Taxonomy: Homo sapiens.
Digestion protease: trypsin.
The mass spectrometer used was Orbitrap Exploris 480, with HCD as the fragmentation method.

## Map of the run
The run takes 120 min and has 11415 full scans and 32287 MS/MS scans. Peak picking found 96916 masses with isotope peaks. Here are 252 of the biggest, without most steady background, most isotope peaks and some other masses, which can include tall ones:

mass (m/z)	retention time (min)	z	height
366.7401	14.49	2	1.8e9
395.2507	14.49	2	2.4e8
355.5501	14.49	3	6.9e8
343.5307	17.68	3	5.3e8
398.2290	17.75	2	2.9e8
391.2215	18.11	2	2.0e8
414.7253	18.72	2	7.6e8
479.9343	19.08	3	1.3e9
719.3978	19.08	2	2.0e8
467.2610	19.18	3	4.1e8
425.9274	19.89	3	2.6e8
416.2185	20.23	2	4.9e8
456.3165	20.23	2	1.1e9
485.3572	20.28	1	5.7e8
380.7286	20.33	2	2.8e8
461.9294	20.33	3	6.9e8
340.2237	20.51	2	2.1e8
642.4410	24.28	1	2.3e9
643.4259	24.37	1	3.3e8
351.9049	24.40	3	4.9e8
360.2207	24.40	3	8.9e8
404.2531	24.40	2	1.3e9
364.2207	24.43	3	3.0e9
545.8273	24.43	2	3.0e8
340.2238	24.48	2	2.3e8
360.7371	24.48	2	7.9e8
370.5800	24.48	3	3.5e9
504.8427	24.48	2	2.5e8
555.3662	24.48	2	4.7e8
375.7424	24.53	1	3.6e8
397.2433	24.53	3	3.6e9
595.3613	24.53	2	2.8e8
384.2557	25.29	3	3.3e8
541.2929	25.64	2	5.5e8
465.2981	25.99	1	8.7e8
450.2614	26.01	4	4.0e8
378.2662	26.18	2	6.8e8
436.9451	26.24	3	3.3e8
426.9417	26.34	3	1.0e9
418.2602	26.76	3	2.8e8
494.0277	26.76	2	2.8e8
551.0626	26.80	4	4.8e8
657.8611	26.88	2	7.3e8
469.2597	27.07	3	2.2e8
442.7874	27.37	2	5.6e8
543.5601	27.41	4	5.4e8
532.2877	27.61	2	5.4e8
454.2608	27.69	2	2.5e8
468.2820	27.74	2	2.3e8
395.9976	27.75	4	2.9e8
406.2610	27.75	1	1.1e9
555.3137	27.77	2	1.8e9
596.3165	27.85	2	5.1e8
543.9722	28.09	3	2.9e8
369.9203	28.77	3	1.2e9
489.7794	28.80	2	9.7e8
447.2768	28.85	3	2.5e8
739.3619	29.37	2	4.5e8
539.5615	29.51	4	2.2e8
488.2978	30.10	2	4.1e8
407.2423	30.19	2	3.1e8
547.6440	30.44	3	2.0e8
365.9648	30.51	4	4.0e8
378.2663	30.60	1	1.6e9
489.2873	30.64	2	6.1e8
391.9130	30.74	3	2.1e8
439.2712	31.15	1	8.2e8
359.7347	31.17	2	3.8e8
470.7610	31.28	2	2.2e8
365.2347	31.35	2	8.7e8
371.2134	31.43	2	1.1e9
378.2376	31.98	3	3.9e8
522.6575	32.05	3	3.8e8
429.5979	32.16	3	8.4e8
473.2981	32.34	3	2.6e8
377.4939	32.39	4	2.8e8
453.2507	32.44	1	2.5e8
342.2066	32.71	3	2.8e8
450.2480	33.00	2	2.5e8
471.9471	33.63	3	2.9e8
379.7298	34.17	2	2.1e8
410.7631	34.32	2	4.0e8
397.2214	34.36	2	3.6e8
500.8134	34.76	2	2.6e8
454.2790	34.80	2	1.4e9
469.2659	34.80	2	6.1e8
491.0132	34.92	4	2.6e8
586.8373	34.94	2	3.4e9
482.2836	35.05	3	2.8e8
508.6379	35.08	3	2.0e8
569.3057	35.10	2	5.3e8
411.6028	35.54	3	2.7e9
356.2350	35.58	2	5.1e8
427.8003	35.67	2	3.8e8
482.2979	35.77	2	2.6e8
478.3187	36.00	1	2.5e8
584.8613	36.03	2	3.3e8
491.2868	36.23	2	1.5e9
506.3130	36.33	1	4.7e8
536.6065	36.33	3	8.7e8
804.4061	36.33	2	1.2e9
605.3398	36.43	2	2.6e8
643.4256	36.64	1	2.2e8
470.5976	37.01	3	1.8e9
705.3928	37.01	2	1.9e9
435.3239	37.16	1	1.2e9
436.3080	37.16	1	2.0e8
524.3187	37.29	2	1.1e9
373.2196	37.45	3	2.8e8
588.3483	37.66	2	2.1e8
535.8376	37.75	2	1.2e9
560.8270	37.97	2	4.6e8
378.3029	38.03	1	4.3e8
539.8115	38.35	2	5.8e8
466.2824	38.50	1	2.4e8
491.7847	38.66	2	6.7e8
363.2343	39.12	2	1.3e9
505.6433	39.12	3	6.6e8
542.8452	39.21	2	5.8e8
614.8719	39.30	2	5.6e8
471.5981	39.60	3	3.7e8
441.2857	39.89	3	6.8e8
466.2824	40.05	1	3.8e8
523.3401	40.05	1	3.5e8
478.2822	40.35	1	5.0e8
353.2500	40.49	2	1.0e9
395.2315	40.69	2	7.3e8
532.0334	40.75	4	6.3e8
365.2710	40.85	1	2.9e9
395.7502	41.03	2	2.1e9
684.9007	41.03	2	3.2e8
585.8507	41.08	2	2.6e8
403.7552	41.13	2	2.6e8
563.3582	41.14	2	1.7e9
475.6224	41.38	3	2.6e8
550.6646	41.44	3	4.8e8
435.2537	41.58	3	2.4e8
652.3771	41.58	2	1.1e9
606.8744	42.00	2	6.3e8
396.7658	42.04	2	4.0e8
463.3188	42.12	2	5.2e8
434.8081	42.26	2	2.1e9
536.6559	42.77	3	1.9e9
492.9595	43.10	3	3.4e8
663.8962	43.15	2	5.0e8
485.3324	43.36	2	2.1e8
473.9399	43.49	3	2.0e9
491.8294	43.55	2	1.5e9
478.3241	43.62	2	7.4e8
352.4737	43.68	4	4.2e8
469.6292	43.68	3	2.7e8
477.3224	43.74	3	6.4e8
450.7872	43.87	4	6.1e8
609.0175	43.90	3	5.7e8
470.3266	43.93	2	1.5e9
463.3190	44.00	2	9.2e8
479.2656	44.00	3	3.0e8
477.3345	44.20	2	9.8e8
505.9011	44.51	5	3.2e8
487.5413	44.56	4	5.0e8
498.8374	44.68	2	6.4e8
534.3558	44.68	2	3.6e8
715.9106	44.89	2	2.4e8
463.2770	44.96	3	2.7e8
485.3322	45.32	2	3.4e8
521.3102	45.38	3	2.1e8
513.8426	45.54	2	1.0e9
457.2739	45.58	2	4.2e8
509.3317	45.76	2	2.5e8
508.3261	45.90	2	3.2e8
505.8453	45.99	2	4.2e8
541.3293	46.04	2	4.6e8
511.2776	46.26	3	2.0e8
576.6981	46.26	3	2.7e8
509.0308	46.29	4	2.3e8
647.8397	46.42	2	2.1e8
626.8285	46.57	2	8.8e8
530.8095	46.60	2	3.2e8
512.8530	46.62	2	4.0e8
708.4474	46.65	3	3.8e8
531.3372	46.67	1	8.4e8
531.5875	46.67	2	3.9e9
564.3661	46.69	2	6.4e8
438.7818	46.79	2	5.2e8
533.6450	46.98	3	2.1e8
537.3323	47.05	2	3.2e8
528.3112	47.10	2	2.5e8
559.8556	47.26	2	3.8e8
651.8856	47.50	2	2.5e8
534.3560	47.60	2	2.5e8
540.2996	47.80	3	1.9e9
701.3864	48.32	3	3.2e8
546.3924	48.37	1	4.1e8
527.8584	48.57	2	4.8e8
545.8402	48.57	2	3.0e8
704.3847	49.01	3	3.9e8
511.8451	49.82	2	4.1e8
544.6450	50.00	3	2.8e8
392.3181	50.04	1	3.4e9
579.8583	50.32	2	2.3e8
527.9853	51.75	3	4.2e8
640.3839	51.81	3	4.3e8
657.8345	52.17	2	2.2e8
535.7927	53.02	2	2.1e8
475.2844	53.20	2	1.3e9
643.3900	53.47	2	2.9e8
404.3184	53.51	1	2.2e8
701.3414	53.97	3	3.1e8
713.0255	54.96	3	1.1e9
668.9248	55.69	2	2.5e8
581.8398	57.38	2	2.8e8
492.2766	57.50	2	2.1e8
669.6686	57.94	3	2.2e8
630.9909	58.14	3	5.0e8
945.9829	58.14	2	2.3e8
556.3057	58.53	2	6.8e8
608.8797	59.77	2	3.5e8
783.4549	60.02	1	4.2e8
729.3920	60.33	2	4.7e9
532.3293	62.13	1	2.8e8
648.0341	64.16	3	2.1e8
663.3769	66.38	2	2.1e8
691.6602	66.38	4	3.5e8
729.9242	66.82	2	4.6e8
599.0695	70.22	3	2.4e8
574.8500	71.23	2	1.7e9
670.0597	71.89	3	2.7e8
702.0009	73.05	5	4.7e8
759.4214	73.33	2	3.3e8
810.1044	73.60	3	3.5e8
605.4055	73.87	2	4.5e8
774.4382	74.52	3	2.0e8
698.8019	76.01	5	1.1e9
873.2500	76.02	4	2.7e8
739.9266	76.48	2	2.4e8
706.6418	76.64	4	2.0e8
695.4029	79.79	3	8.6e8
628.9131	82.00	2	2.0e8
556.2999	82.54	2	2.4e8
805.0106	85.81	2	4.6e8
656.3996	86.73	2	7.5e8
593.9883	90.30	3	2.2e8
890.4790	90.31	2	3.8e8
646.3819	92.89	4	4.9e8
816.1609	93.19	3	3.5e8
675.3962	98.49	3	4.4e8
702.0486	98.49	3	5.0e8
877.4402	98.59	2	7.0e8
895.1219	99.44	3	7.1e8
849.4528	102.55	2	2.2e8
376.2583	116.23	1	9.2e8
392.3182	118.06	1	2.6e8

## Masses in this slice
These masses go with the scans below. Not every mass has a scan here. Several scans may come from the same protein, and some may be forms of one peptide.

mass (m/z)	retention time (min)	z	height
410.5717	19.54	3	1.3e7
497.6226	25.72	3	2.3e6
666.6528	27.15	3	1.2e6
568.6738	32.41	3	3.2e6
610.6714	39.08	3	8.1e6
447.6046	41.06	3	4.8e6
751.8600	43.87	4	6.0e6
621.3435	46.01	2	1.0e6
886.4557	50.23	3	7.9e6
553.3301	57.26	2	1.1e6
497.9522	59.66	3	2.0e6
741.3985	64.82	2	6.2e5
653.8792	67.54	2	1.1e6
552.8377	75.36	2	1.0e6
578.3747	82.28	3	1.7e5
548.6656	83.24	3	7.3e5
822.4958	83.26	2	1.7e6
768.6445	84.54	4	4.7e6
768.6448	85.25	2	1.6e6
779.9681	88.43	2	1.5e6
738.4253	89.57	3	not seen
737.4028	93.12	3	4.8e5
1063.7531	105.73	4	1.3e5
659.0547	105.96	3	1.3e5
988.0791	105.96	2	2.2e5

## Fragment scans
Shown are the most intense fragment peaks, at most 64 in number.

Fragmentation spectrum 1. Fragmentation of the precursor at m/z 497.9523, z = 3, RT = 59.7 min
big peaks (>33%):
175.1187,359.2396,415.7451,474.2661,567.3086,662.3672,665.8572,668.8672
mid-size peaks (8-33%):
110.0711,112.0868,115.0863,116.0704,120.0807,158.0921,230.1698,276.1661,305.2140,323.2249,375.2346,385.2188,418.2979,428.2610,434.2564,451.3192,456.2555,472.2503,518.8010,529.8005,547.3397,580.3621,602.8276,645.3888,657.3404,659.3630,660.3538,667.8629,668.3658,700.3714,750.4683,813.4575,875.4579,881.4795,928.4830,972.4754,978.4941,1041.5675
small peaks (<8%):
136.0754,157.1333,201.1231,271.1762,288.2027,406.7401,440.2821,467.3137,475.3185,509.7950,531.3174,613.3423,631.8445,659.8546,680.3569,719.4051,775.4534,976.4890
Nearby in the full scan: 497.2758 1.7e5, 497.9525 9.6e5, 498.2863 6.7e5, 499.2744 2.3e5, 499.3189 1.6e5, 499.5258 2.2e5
Ion assignments: 175.1187 = y1 | 288.2027 = y2 | 359.2396 = y3 | 474.2661 = y4 | 415.7451 = y7++ | 529.8005 = y9++ | 434.2564 = b1 | 547.3397 = b2 | 662.3672 = b3 | 775.4534 = b4 | 509.7950 = b6++ | 567.3086 = b7++ | 602.8276 = b8++ | 659.3630 = b9++ | 158.0921 = y1-NH3 | 271.1762 = y2-NH3 | 456.2555 = y4-H2O | 613.3423 = y5-NH3 | 700.3714 = y6-NH3 | 813.4575 = y7-NH3 | 406.7401 = y7-H2O++ | 928.4830 = y8-NH3 | 1041.5675 = y9-NH3 | 201.1231 = int LS | 472.2503 = int DLSR | 112.0868 = immonium R-NH3 | 305.2140 = tag ion
Potential peptides:
- [TMTpro]-ELDLSRN[Deamidated]ALR, 0.99
Source protein: Insulin-like growth factor-binding protein complex acid labile subunit (IGFALS, P35858)

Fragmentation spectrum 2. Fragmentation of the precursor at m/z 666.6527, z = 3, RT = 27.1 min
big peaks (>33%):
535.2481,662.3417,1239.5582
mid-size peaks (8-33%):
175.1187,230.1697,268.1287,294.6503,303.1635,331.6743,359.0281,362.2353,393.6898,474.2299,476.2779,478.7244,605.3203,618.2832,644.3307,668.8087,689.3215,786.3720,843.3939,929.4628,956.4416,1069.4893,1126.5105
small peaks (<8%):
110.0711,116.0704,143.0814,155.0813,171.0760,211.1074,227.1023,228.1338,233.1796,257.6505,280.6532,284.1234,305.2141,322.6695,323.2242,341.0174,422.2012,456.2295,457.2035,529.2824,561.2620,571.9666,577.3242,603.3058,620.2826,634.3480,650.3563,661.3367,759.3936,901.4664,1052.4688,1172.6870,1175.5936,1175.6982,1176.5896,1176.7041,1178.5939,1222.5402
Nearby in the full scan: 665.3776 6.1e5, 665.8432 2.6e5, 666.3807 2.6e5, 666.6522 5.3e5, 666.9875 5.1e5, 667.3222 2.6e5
Ion assignments: 175.1187 = y1 | 474.2299 = y4 | 561.2620 = y5 | 618.2832 = y6 | 689.3215 = y7 | 786.3720 = y8 | 393.6898 = y8++ | 843.3939 = y9 | 422.2012 = y9++ | 956.4416 = y10 | 478.7244 = y10++ | 1069.4893 = y11 | 535.2481 = y11++ | 1126.5105 = y12 | 1239.5582 = y13 | 620.2826 = y13++ | 668.8087 = y14++ | 362.2353 = b1 | 476.2779 = b2 | 605.3203 = b3 | 662.3417 = b4 | 759.3936 = b5 | 929.4628 = b7 | 457.2035 = y4-NH3 | 1052.4688 = y11-NH3 | 1222.5402 = y13-NH3 | 644.3307 = b4-H2O | 577.3242 = a3 | 634.3480 = a4 | 901.4664 = a7 | 143.0814 = int P[Oxidation]G-CO | 155.0813 = int GP | 171.0760 = int P[Oxidation]G | 211.1074 = int PP[Oxidation] | 227.1023 = int P[Oxidation]P[Oxidation] | 268.1287 = int GPP[Oxidation] | 284.1234 = int EGP | 305.2141 = tag ion
Potential peptides:
- [TMTpro]-GNEGPP[Oxidation]GP[Oxidation]P[Oxidation]GPAGSP[Oxidation]GER, 0.75
Source protein: Collagen alpha-1(V) chain (COL5A1, P20908), if the peptide is right

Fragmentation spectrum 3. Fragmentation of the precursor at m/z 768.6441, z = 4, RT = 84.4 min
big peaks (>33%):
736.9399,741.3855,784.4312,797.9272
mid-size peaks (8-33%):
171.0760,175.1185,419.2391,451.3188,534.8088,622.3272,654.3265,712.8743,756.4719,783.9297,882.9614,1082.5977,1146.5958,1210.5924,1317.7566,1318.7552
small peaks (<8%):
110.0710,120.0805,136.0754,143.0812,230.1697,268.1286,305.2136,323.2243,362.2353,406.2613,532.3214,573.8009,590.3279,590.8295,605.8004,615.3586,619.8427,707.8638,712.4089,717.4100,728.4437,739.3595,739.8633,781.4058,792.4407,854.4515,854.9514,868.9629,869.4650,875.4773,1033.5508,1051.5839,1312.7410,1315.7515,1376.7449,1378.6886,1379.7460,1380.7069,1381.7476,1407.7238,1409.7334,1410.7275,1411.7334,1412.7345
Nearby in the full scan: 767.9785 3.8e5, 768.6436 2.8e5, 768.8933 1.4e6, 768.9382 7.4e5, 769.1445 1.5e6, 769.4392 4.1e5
Ion assignments: 175.1185 = y1 | 419.2391 = y3 | 532.3214 = y4 | 792.4407 = y6 | 1210.5924 = y10 | 605.8004 = y10++ | 654.3265 = y11++ | 739.3595 = y13++ | 362.2353 = b1 | 534.8088 = b8++ | 619.8427 = b10++ | 712.8743 = b12++ | 741.3855 = b13++ | 797.9272 = b14++ | 854.4515 = b15++ | 882.9614 = b16++ | 615.3586 = y5-CH4SO | 728.4437 = y6-CH4SO | 875.4773 = y7-CH4SO | 1033.5508 = y9-CH4SO | 1146.5958 = y10-CH4SO | 573.8009 = y10-CH4SO++ | 622.3272 = y11-CH4SO++ | 1051.5839 = b8-NH3 | 1407.7238 = b12-NH3 | 268.1286 = int PP[Oxidation]G | 120.0805 = immonium F | 305.2136 = tag ion | 739.8633 = y13++ isotope | 854.9514 = b15++ isotope
Potential peptides:
- [TMTpro]-GPP[Oxidation]GRP[Oxidation]GLP[Oxidation]GADGLP[Oxidation]GPP[Oxidation]GTM[Oxidation]LM[Oxidation]LPFR, 0.30
- [TMTpro]-GP[Oxidation]P[Oxidation]GRPGLP[Oxidation]GADGLP[Oxidation]GPP[Oxidation]GTM[Oxidation]LM[Oxidation]LPFR, 0.05
The fragments leave the site open.
Source protein: Collagen alpha-1(V) chain (COL5A1, P20908) (or a close relative), if the peptide is right

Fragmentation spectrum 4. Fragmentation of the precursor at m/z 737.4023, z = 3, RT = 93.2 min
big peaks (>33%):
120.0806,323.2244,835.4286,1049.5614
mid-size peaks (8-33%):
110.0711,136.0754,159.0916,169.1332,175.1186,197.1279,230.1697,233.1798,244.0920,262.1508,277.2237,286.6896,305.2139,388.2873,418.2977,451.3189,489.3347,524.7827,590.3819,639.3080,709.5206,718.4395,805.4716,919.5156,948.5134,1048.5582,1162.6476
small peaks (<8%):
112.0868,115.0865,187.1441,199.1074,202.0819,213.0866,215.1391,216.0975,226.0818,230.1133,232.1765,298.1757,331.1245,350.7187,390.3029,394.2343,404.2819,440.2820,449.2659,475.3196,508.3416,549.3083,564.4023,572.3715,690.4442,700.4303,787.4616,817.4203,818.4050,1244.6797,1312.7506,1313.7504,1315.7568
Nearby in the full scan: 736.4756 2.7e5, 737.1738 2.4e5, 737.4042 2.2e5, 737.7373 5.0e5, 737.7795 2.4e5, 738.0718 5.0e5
Ion assignments: 175.1186 = y1 | 262.1508 = y2 | 639.3080 = y5 | 835.4286 = y7 | 948.5134 = y8 | 1049.5614 = y9 | 1162.6476 = y10 | 418.2977 = b1 | 489.3347 = b2 | 590.3819 = b3 | 718.4395 = b4 | 805.4716 = b5 | 919.5156 = b6 | 1048.5582 = b7 | 817.4203 = y7-H2O | 818.4050 = y7-NH3 | 572.3715 = b3-H2O | 700.4303 = b4-H2O | 787.4616 = b5-H2O | 1244.6797 = b9-H2O | 390.3029 = a1 | 690.4442 = a4 | 169.1332 = int PV-CO | 187.1441 = int IT-CO | 197.1279 = int PV | 202.0819 = int SN | 215.1391 = int IT | 216.0975 = int QS | 226.0818 = int NE-H2O | 230.1133 = int TQ | 244.0920 = int NE | 298.1757 = int PVT | 331.1245 = int SNE | 112.0868 = immonium R-NH3 | 120.0806 = immonium F | 305.2139 = tag ion
Potential peptides:
- [TMTpro]-LATQSNEITIPVTFESR, 0.99
Source protein: Heat shock protein beta-1 (HSPB1, P04792)

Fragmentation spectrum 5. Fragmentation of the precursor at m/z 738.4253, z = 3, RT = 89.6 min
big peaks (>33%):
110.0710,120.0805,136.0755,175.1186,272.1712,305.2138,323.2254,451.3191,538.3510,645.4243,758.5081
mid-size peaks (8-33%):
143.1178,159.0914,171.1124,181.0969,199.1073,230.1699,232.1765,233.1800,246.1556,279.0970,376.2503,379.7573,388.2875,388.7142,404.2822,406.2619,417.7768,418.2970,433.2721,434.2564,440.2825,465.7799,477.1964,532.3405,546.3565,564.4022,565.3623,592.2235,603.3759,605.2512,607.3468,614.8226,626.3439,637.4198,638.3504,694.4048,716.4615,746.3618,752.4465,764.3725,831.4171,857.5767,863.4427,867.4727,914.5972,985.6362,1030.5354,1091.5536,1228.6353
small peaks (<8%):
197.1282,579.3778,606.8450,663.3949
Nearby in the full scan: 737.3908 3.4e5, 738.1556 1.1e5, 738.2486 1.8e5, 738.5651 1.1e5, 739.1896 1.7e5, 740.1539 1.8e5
Ion assignments: 451.3191 = y1 | 538.3510 = y2 | 637.4198 = y3 | 752.4465 = y4 | 867.4727 = y5 | 1030.5354 = y6 | 1228.6353 = y8 | 614.8226 = y8++ | 433.2721 = b1 | 532.3405 = b2 | 645.4243 = b3 | 758.5081 = b4 | 857.5767 = b5 | 914.5972 = b6 | 985.6362 = b7 | 171.1124 = int PT-CO | 181.0969 = int PT-H2O | 199.1073 = int PT | 279.0970 = int YD | 477.1964 = int PTYD | 592.2235 = int PTYDD | 136.0755 = immonium Y | 305.2138 = tag ion
Potential peptides:
- [TMTpro]-QVLLVGAPTYDDVSK[TMTpro], 0.99
Source protein: Phosphatidylinositol-glycan-specific phospholipase D (GPLD1, P80108)

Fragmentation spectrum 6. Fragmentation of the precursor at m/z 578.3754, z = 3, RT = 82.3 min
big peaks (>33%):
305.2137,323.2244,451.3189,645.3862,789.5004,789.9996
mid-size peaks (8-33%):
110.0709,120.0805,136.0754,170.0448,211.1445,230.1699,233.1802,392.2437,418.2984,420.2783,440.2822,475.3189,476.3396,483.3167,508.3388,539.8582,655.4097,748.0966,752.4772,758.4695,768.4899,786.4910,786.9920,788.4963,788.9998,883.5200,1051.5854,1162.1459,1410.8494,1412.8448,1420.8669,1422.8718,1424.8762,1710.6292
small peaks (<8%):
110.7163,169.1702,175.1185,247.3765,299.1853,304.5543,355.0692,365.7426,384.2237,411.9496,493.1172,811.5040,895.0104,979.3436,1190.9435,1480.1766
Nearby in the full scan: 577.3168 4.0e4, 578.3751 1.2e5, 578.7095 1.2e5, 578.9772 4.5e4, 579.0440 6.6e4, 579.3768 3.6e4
Ion assignments: 451.3189 = y1 | 508.3388 = y2 | 655.4097 = y3 | 768.4899 = y4 | 883.5200 = y5 | 418.2984 = b1 | 483.3167 = b3++ | 539.8582 = b4++ | 120.0805 = immonium F | 305.2137 = tag ion
Potential peptides:
- [TMTpro]-LK[TMTpro]DLFGK[TMTpro], 0.99
Source protein: Polyadenylate-binding protein 1 (PABPC1, P11940) (or a close relative)

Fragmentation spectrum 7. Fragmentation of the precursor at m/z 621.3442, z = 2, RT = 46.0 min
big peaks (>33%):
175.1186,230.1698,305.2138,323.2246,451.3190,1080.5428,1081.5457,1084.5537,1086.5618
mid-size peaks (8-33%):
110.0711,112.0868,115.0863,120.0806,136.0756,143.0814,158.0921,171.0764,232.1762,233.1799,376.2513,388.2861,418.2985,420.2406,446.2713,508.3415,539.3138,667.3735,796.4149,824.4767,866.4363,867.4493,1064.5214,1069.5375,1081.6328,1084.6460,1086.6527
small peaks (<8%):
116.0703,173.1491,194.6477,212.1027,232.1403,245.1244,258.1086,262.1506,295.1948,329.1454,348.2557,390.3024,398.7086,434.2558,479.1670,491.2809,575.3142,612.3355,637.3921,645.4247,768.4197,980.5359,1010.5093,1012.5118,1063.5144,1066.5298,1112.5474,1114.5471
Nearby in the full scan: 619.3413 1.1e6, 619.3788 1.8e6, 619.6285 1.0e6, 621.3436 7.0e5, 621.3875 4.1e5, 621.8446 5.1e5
Ion assignments: 175.1186 = y1 | 262.1506 = y2 | 446.2713 = y4 | 575.3142 = y5 | 866.4363 = y7 | 376.2513 = b1 | 539.3138 = b2 | 667.3735 = b3 | 796.4149 = b4 | 867.4493 = b5 | 980.5359 = b6 | 158.0921 = y1-NH3 | 245.1244 = y2-NH3 | 348.2557 = a1 | 768.4197 = a4 | 612.3355 = precursor-H2O++ | 329.1454 = int QQ[Deamidated]A | 112.0868 = immonium R-NH3 | 136.0756 = immonium Y | 305.2138 = tag ion
Potential peptides:
- [TMTpro]-AYQQ[Deamidated]ALSR, 0.99
Source protein: Perilipin-2 (PLIN2, Q99541)

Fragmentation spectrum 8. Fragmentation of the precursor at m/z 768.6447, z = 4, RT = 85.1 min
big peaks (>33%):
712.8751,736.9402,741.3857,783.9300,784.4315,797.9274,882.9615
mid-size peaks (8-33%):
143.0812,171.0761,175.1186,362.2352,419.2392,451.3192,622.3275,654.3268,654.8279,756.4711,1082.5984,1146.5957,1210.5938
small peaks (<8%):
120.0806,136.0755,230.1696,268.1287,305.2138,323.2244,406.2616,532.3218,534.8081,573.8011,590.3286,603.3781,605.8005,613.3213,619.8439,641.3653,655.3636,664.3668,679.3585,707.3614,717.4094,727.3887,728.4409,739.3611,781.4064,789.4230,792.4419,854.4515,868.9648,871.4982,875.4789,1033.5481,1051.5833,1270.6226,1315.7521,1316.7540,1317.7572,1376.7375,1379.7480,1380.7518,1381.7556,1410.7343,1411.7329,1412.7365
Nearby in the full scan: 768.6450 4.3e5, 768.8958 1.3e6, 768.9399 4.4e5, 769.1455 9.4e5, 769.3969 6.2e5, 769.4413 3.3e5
Ion assignments: nothing assigned
Potential peptides: no confident match

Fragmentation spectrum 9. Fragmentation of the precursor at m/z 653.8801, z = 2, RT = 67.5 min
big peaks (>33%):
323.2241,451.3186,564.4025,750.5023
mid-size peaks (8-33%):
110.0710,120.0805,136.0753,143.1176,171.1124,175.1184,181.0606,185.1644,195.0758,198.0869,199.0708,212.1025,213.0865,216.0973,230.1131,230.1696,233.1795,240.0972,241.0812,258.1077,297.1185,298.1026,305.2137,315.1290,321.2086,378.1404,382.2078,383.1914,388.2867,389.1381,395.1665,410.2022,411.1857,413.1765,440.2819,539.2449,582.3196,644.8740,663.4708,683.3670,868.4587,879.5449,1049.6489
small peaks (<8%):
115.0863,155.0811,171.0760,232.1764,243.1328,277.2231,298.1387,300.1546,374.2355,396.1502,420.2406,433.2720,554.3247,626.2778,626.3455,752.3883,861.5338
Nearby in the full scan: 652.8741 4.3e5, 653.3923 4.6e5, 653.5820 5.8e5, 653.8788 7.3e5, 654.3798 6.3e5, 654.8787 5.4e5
Ion assignments: 451.3186 = y1 | 564.4025 = y2 | 663.4708 = y3 | 750.5023 = y4 | 879.5449 = y5 | 1049.6489 = y7 | 258.1077 = b2 | 315.1290 = b3 | 861.5338 = y5-H2O | 240.0972 = b2-H2O | 241.0812 = b2-NH3 | 297.1185 = b3-H2O | 298.1026 = b3-NH3 | 410.2022 = b4-H2O | 411.1857 = b4-NH3 | 539.2449 = b5-H2O | 626.2778 = b6-H2O | 230.1131 = a2 | 644.8740 = precursor-H2O++ | 143.1176 = int GL-CO | 171.1124 = int GL | 243.1328 = int LE | 300.1546 = int EGL | 305.2137 = tag ion
Potential peptides:
- QEGLESVLK[TMTpro], 0.99
Source protein: Junction plakoglobin (JUP, P14923)

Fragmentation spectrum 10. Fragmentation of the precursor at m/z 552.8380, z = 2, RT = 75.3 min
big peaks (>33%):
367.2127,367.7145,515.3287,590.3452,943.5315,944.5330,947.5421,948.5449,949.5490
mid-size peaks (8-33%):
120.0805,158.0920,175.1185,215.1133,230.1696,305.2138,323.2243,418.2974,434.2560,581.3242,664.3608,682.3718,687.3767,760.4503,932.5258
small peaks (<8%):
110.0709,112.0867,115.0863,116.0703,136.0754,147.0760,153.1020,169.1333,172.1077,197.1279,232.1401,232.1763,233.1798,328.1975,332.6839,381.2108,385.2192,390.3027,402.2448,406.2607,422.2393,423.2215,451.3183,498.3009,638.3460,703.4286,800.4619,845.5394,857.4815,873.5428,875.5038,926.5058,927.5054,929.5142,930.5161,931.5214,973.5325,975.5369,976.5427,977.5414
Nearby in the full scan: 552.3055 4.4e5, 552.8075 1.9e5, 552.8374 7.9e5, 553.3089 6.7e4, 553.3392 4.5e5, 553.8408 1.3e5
Ion assignments: 175.1185 = y1 | 232.1401 = y2 | 402.2448 = y4 | 515.3287 = y5 | 687.3767 = y7 | 418.2974 = b1 | 590.3452 = b3 | 703.4286 = b4 | 760.4503 = b5 | 158.0920 = y1-NH3 | 215.1133 = y2-NH3 | 328.1975 = y3-NH3 | 385.2192 = y4-NH3 | 498.3009 = y5-NH3 | 390.3027 = a1 | 112.0867 = immonium R-NH3 | 305.2138 = tag ion
Potential peptides:
- [TMTpro]-LGDLGLGR, 0.99
Source protein: Serine/threonine-protein kinase Nek7 (NEK7, Q8TDX7) (or a close relative)

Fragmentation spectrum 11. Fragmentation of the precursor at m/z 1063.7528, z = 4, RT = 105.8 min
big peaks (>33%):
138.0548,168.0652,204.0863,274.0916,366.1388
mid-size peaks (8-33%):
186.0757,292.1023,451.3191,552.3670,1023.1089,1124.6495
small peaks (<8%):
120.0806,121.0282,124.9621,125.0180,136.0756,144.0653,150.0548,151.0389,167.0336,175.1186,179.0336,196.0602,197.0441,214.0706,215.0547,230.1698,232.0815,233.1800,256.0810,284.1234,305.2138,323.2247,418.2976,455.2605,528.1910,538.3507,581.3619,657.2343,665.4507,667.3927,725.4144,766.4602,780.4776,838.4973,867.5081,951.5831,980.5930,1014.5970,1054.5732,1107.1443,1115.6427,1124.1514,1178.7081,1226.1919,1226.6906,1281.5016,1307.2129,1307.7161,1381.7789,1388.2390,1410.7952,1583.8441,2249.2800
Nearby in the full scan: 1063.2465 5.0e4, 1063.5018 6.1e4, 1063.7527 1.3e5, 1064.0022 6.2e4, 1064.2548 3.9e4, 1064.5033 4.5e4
Ion assignments: 451.3191 = y1 | 552.3670 = y2 | 665.4507 = y3 | 780.4776 = y4 | 867.5081 = y5 | 980.5930 = y6 | 418.2976 = b1 | 581.3619 = b2 | 725.4144 = b4 | 838.4973 = b5 | 951.5831 = b6 | 1178.7081 = b8 | 138.0548 = HexNAc fragment oxonium | 144.0653 = HexNAc fragment oxonium | 168.0652 = HexNAc-2H2O oxonium | 186.0757 = HexNAc-H2O oxonium | 204.0863 = HexNAc oxonium | 274.0916 = NeuAc-H2O oxonium | 292.1023 = NeuAc oxonium | 366.1388 = HexHexNAc oxonium | 528.1910 = Hex2HexNAc oxonium | 657.2343 = HexHexNAcNeuAc oxonium | 1023.1089 = Y0++ | 1124.6495 = Y1++ | 1226.1919 = Y2++ | 1307.2129 = Y3++ | 1388.2390 = Y4++ | 136.0756 = immonium Y | 305.2138 = tag ion | 1226.6906 = Y2++ isotope | 1307.7161 = Y3++ isotope
Potential peptides:
- [TMTpro]-IYSGILN[Glycan:HexNAc4Hex5NeuAc2]LSDITK[TMTpro] selected as M+2, 0.90
Source protein: Plasma kallikrein (KLKB1, P03952)

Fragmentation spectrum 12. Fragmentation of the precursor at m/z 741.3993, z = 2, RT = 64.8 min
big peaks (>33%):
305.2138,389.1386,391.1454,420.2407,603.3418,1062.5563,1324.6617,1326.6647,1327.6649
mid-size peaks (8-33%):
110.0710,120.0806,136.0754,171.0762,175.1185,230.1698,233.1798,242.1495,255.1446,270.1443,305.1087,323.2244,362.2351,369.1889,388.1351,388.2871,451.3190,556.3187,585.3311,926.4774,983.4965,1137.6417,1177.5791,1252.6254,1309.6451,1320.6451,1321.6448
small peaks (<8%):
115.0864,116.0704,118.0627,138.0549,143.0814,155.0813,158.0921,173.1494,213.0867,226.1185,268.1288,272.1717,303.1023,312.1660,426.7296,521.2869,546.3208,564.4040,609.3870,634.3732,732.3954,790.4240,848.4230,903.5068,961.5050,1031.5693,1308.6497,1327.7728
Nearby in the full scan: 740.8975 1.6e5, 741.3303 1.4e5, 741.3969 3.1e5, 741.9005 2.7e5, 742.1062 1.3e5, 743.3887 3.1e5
Ion assignments: 175.1185 = y1 | 272.1717 = y2 | 556.3187 = y6 | 848.4230 = y8 | 961.5050 = y9 | 1062.5563 = y10 | 420.2407 = b1 | 521.2869 = b2 | 634.3732 = b3 | 926.4774 = b5 | 983.4965 = b6 | 158.0921 = y1-NH3 | 255.1446 = y2-NH3 | 312.1660 = y3-NH3 | 369.1889 = y4-NH3 | 732.3954 = precursor-H2O++ | 136.0754 = immonium Y | 305.2138 = tag ion
Potential peptides:
- [TMTpro]-DTIYEGIGGPR, 0.99
Source protein: Collagen alpha-1(V) chain (COL5A1, P20908)

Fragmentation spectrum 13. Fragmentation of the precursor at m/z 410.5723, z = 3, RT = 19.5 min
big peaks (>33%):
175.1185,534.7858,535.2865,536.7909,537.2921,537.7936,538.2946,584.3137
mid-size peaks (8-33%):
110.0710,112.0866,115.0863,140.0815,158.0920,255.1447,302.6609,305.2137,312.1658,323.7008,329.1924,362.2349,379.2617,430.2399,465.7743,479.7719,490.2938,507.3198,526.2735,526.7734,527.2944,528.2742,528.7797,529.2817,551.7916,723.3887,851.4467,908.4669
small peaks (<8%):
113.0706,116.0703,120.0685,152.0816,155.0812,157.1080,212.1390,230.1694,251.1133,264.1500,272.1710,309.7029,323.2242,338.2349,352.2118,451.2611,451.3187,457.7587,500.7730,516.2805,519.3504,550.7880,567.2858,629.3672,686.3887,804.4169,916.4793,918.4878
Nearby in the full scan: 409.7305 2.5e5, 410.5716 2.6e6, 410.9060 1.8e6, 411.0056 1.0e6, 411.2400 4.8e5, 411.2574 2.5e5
Ion assignments: 175.1185 = y1 | 272.1710 = y2 | 329.1924 = y3 | 430.2399 = y4 | 527.2944 = y5 | 264.1500 = y5++ | 584.3137 = y6 | 362.2349 = b1 | 490.2938 = b2 | 323.7008 = b3++ | 352.2118 = b4++ | 451.2611 = b6++ | 479.7719 = b7++ | 157.1080 = y1-H2O | 158.0920 = y1-NH3 | 255.1447 = y2-NH3 | 312.1658 = y3-NH3 | 567.2858 = y6-NH3 | 723.3887 = y7-NH3 | 851.4467 = y8-NH3 | 629.3672 = b3-NH3 | 686.3887 = b4-NH3 | 112.0866 = immonium R-NH3 | 305.2137 = tag ion
Potential peptides:
- [TMTpro]-GQRGPTGPR, 0.99
Source protein: Collagen alpha-1(V) chain (COL5A1, P20908) (or a close relative)

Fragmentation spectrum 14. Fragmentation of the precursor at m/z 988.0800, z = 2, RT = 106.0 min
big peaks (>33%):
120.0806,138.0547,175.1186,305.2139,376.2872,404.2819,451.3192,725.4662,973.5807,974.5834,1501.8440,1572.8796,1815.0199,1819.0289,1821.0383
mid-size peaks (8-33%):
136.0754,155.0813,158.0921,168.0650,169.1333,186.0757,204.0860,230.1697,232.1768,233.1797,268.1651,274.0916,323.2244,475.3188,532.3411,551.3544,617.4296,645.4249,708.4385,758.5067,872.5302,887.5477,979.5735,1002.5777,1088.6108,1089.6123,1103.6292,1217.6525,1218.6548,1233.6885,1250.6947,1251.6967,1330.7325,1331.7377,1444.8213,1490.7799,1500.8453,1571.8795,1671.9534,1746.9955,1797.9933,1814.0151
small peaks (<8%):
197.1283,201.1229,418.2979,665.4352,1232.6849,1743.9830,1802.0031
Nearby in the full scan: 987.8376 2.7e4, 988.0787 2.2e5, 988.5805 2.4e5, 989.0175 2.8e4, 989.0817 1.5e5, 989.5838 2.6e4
Ion assignments: 175.1186 = y1 | 725.4662 = y7 | 872.5302 = y8 | 973.5807 = y9 | 1088.6108 = y10 | 1217.6525 = y11 | 1330.7325 = y12 | 1500.8453 = y14 | 1571.8795 = y15 | 404.2819 = b1 | 475.3188 = b2 | 532.3411 = b3 | 645.4249 = b4 | 758.5067 = b5 | 887.5477 = b6 | 1002.5777 = b7 | 1103.6292 = b8 | 1250.6947 = b9 | 158.0921 = y1-NH3 | 708.4385 = y7-NH3 | 1232.6849 = b9-H2O | 376.2872 = a1 | 617.4296 = a4 | 974.5834 = a7 | 979.5735 = precursor-NH3++ | 155.0813 = int PG | 268.1651 = int PGL | 551.3544 = int PGLLGL | 120.0806 = immonium F | 305.2139 = tag ion | 1089.6123 = y10 isotope | 1218.6548 = y11 isotope | 1233.6885 = b9-H2O isotope
Potential peptides:
- [TMTpro]-VAGLLEDTFPGLLGLR, 0.99
Source protein: Insulin-like growth factor-binding protein complex acid labile subunit (IGFALS, P35858)

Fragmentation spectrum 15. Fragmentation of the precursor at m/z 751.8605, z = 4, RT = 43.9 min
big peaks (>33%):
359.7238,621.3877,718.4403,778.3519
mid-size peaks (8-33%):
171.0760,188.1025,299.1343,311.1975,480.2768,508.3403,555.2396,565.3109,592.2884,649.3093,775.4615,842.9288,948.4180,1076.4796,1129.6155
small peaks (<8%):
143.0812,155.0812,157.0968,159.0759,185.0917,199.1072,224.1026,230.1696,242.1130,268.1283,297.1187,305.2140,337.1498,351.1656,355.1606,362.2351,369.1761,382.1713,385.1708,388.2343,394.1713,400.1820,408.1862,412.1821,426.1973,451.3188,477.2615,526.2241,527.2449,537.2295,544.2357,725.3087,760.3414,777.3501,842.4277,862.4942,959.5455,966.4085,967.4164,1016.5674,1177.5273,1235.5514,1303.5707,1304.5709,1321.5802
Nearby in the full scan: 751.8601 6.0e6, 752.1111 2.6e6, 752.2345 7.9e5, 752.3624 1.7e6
Ion assignments: 451.3188 = y1 | 508.3403 = y2 | 621.3877 = y3 | 311.1975 = y3++ | 718.4403 = y4 | 359.7238 = y4++ | 775.4615 = y5 | 388.2343 = y5++ | 862.4942 = y6 | 959.5455 = y7 | 480.2768 = y7++ | 1016.5674 = y8 | 1129.6155 = y9 | 565.3109 = y9++ | 842.4277 = y15++ | 362.2351 = b1 | 477.2615 = b2 | 592.2884 = b3 | 649.3093 = b4 | 778.3519 = b5 | 948.4180 = b7 | 1076.4796 = b8 | 1177.5273 = b9 | 1321.5802 = b11 | 760.3414 = b5-H2O | 1303.5707 = b11-H2O | 143.0812 = int P[Oxidation]G-CO | 155.0812 = int GP | 157.0968 = int PS-CO | 159.0759 = int TG | 171.0760 = int P[Oxidation]G | 185.0917 = int PS | 199.1072 = int PT | 224.1026 = int GPS-H2O | 242.1130 = int GPS | 268.1283 = int P[Oxidation]GP | 299.1343 = int P[Oxidation]GQ | 355.1606 = int SP[Oxidation]GP | 369.1761 = int P[Oxidation]GPT | 385.1708 = int PTGE | 400.1820 = int P[Oxidation]GQT | 412.1821 = int P[Oxidation]GPSG | 426.1973 = int P[Oxidation]GPTG | 544.2357 = int P[Oxidation]GQTGS | 555.2396 = int P[Oxidation]GPTGE | 305.2140 = tag ion | 842.9288 = y15++ isotope | 1304.5709 = b11-H2O isotope
Potential peptides:
- [TMTpro]-GDDGEP[Oxidation]GQTGSP[Oxidation]GPTGEP[Oxidation]GPSGPP[Oxidation]GK[TMTpro], 0.70
Source protein: Collagen alpha-1(V) chain (COL5A1, P20908), if the peptide is right

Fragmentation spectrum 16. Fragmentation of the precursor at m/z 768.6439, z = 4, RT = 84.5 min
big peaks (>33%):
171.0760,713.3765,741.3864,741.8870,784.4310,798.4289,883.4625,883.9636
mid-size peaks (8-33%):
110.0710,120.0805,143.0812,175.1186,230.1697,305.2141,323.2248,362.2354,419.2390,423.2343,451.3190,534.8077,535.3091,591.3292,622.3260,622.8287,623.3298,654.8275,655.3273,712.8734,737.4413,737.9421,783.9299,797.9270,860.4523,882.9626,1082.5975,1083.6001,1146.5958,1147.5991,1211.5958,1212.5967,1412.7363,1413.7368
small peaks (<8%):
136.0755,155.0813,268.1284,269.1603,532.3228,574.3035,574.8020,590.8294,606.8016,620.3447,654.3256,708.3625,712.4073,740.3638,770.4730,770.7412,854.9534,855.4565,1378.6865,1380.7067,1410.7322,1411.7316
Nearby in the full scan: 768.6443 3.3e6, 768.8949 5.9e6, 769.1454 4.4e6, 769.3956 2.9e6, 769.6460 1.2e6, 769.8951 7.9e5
Ion assignments: 175.1186 = y1 | 419.2390 = y3 | 532.3228 = y4 | 654.3256 = y11++ | 362.2354 = b1 | 534.8077 = b8++ | 591.3292 = b9++ | 712.8734 = b12++ | 741.3864 = b13++ | 797.9270 = b14++ | 882.9626 = b16++ | 1146.5958 = y10-CH4SO | 622.3260 = y11-CH4SO++ | 120.0805 = immonium F | 305.2141 = tag ion
Potential peptides:
- [TMTpro]-GPP[Oxidation]GRP[Oxidation]GLP[Oxidation]GADGLP[Oxidation]GPP[Oxidation]GTM[Oxidation]LM[Oxidation]LPFR, 0.20
- [TMTpro]-GPP[Oxidation]GRP[Oxidation]GLP[Oxidation]GADGLP[Oxidation]GP[Oxidation]P[Oxidation]GTMLM[Oxidation]LPFR, 0.05
The fragments leave the site open.
Source protein: Collagen alpha-1(V) chain (COL5A1, P20908) (or a close relative), if the peptide is right

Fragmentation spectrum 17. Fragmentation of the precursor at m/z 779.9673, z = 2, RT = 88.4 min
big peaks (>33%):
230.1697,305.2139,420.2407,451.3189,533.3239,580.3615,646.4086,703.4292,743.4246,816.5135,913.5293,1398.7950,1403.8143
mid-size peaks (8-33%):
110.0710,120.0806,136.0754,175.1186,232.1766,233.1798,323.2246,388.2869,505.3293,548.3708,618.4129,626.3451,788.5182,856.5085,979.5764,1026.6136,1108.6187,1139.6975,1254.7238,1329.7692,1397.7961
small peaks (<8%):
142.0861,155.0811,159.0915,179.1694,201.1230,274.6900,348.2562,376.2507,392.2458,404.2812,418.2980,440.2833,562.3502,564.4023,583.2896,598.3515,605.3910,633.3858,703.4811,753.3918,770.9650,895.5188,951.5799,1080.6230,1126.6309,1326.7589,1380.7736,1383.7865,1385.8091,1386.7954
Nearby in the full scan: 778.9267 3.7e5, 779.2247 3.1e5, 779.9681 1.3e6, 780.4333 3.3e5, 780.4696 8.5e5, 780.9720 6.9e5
Ion assignments: 451.3189 = y1 | 580.3615 = y2 | 743.4246 = y3 | 856.5085 = y4 | 913.5293 = y5 | 1026.6136 = y6 | 1139.6975 = y7 | 420.2407 = b1 | 533.3239 = b2 | 646.4086 = b3 | 703.4292 = b4 | 816.5135 = b5 | 979.5764 = b6 | 1108.6187 = b7 | 562.3502 = y2-H2O | 895.5188 = y5-H2O | 392.2458 = a1 | 505.3293 = a2 | 618.4129 = a3 | 788.5182 = a5 | 951.5799 = a6 | 1080.6230 = a7 | 770.9650 = precursor-H2O++ | 136.0754 = immonium Y | 305.2139 = tag ion
Potential peptides:
- [TMTpro]-DLLGIYEK[TMTpro], 0.99
Source protein: Phosphatidylinositol-glycan-specific phospholipase D (GPLD1, P80108)

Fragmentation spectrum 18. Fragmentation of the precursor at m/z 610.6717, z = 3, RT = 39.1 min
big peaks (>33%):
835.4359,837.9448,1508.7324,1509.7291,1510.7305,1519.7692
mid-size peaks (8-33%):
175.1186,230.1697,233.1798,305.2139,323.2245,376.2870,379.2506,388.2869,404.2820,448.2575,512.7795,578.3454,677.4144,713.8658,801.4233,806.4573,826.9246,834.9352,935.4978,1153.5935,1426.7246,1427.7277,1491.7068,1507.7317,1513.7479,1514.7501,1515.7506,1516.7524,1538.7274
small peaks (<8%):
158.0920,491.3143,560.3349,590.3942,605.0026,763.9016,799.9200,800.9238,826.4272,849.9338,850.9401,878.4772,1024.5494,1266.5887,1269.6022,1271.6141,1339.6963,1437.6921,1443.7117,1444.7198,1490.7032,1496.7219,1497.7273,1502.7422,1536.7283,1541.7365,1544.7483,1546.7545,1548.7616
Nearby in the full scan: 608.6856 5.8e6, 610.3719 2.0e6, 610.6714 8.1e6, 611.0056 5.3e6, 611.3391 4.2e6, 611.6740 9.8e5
Ion assignments: 175.1186 = y1 | 448.2575 = y4++ | 1024.5494 = y5 | 512.7795 = y5++ | 1153.5935 = y6 | 1339.6963 = y8 | 1426.7246 = y9 | 713.8658 = y9++ | 404.2820 = b1 | 491.3143 = b2 | 578.3454 = b3 | 677.4144 = b4 | 806.4573 = b5 | 935.4978 = b6 | 158.0920 = y1-NH3 | 590.3942 = y2-NH3 | 878.4772 = y4-NH3 | 560.3349 = b3-H2O | 376.2870 = a1 | 305.2139 = tag ion | 1427.7277 = y9 isotope
Potential peptides:
- [TMTpro]-VSSVEEC[Carbamidomethyl]QK[TMTpro]R, 0.99
Source protein: Plasma kallikrein (KLKB1, P03952)

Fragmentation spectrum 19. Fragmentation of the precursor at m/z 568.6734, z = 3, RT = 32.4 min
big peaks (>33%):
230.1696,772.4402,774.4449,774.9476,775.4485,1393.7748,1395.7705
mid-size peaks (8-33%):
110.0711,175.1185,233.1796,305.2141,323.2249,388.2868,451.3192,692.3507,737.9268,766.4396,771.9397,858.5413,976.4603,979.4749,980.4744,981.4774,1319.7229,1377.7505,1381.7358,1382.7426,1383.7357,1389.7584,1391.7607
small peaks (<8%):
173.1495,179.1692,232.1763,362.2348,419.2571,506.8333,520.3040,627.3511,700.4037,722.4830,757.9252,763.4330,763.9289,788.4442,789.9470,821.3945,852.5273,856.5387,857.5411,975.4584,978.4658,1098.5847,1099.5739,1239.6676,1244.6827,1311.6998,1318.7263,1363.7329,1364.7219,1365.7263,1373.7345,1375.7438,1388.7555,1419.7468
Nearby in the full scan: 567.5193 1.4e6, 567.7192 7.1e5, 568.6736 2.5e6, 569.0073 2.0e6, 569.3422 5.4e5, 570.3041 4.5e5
Ion assignments: 451.3192 = y1 | 506.8333 = y3++ | 362.2348 = b1 | 419.2571 = b2 | 520.3040 = b3 | 692.3507 = b5 | 821.3945 = b6 | 627.3511 = b7++ | 305.2141 = tag ion
Potential peptides:
- [TMTpro]-GGTGDEK[TMTpro]K[TMTpro], 0.90
Source protein: Aminoacyl tRNA synthase complex-interacting multifunctional protein 1 (AIMP1, Q12904)

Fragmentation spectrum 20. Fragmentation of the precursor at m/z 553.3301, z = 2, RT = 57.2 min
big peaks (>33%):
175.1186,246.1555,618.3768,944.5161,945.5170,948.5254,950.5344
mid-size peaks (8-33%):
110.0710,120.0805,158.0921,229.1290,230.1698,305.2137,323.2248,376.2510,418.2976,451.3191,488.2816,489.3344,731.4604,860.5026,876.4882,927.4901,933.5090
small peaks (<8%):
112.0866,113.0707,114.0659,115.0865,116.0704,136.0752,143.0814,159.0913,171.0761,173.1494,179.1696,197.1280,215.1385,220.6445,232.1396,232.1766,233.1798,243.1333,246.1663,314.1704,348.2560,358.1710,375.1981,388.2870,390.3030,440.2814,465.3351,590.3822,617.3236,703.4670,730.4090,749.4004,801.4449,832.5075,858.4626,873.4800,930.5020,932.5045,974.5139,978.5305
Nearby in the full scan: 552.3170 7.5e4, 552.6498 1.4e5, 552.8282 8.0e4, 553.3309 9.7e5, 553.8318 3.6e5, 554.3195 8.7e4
Ion assignments: 175.1186 = y1 | 246.1555 = y2 | 375.1981 = y3 | 488.2816 = y4 | 617.3236 = y5 | 730.4090 = y6 | 376.2510 = b1 | 489.3344 = b2 | 618.3768 = b3 | 731.4604 = b4 | 860.5026 = b5 | 158.0921 = y1-NH3 | 229.1290 = y2-NH3 | 358.1710 = y3-NH3 | 348.2560 = a1 | 590.3822 = a3 | 703.4670 = a4 | 832.5075 = a5 | 314.1704 = int LEA | 112.0866 = immonium R-NH3 | 305.2137 = tag ion
Potential peptides:
- [TMTpro]-ALELEAR, 0.99
Source protein: Tumor necrosis factor alpha-induced protein 2 (TNFAIP2, Q03169)

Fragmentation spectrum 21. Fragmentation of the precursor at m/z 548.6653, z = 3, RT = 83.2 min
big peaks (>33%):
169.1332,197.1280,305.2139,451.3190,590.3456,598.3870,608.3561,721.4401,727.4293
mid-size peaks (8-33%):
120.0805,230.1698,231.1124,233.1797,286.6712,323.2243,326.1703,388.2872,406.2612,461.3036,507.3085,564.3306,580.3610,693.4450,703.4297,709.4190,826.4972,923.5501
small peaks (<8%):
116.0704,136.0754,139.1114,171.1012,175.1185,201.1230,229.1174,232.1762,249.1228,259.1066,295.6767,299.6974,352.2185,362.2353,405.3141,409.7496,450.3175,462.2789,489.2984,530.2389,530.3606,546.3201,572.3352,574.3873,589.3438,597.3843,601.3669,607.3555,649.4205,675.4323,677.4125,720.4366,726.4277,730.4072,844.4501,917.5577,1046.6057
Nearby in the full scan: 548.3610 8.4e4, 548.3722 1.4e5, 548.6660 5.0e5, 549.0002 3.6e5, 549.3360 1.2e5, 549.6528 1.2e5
Ion assignments: 451.3190 = y1 | 598.3870 = y2 | 299.6974 = y2++ | 727.4293 = y3 | 826.4972 = y4 | 923.5501 = y5 | 462.2789 = y5++ | 406.2612 = b1 | 507.3085 = b2 | 608.3561 = b3 | 721.4401 = b4 | 917.5577 = b6 | 1046.6057 = b7 | 709.4190 = y3-H2O | 489.2984 = b2-H2O | 590.3456 = b3-H2O | 703.4297 = b4-H2O | 580.3610 = a3 | 693.4450 = a4 | 169.1332 = int PV-CO | 197.1280 = int PV | 201.1230 = int VE-CO | 229.1174 = int VE | 326.1703 = int PVE | 120.0805 = immonium F | 305.2139 = tag ion
Potential peptides:
- [TMTpro]-TTTLPVEFK[TMTpro], 0.99
Source protein: CCN family member 2 (CCN2, P29279)

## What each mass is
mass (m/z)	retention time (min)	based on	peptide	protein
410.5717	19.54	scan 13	[TMTpro]-GQRGPTGPR	COL5A1 (or a close relative)
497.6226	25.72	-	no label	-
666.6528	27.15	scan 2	[TMTpro]-GNEGPP[Oxidation]GP[Oxidation]P[Oxidation]GPAGSP[Oxidation]GER (uncertain)	COL5A1, if the peptide is right
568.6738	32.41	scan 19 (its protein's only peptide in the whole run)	[TMTpro]-GGTGDEK[TMTpro]K[TMTpro]	AIMP1 (rests on one peptide)
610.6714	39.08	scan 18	[TMTpro]-VSSVEEC[Carbamidomethyl]QK[TMTpro]R	KLKB1
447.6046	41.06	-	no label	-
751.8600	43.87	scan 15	[TMTpro]-GDDGEP[Oxidation]GQTGSP[Oxidation]GPTGEP[Oxidation]GPSGPP[Oxidation]GK[TMTpro] (uncertain)	COL5A1, if the peptide is right
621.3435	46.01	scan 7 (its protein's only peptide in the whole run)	[TMTpro]-AYQQ[Deamidated]ALSR	PLIN2 (rests on one peptide)
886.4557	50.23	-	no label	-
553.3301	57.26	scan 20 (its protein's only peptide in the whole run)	[TMTpro]-ALELEAR	TNFAIP2 (rests on one peptide)
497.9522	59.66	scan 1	[TMTpro]-ELDLSRN[Deamidated]ALR	IGFALS
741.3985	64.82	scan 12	[TMTpro]-DTIYEGIGGPR	COL5A1
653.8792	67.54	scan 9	QEGLESVLK[TMTpro]	JUP
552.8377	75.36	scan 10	[TMTpro]-LGDLGLGR	NEK7 (or a close relative)
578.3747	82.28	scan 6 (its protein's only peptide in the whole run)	[TMTpro]-LK[TMTpro]DLFGK[TMTpro]	PABPC1 (or a close relative) (rests on one peptide)
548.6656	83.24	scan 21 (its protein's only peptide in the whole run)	[TMTpro]-TTTLPVEFK[TMTpro]	CCN2 (rests on one peptide)
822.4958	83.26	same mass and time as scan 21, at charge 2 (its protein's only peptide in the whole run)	[TMTpro]-TTTLPVEFK[TMTpro]	CCN2 (rests on one peptide)
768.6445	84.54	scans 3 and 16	[TMTpro]-GPP[Oxidation]GRP[Oxidation]GLP[Oxidation]GADGLP[Oxidation]GPP[Oxidation]GTM[Oxidation]LM[Oxidation]LPFR (only a guess)	COL5A1 (or a close relative), if the peptide is right
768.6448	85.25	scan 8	no label	-
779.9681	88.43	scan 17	[TMTpro]-DLLGIYEK[TMTpro]	GPLD1
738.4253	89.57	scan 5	[TMTpro]-QVLLVGAPTYDDVSK[TMTpro]	GPLD1
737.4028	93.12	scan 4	[TMTpro]-LATQSNEITIPVTFESR	HSPB1
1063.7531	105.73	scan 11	[TMTpro]-IYSGILN[Glycan:HexNAc4Hex5NeuAc2]LSDITK[TMTpro] selected as M+2	KLKB1
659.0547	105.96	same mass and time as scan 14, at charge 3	[TMTpro]-VAGLLEDTFPGLLGLR	IGFALS
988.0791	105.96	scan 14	[TMTpro]-VAGLLEDTFPGLLGLR	IGFALS

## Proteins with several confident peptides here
- Scans 1 and 14: 2 peptides of Insulin-like growth factor-binding protein complex acid labile subunit (IGFALS, P35858). These scans cover residues 222-231 and 278-293 of its 605 residues.
- Scans 5 and 17: 2 peptides of Phosphatidylinositol-glycan-specific phospholipase D (GPLD1, P80108). These scans cover residues 188-195 and 664-678 of its 840 residues.
- Scans 11 and 18: 2 peptides of Plasma kallikrein (KLKB1, P03952). These scans cover residues 131-140 and 447-459 of its 638 residues.
- Scans 12 and 13: 2 peptides of Collagen alpha-1(V) chain (COL5A1, P20908). These scans cover residues 439-449 and 910-918 of its 1838 residues. 1 of the peptides could also come from a close relative. Scans 2, 3, 15 and 16 may belong here too.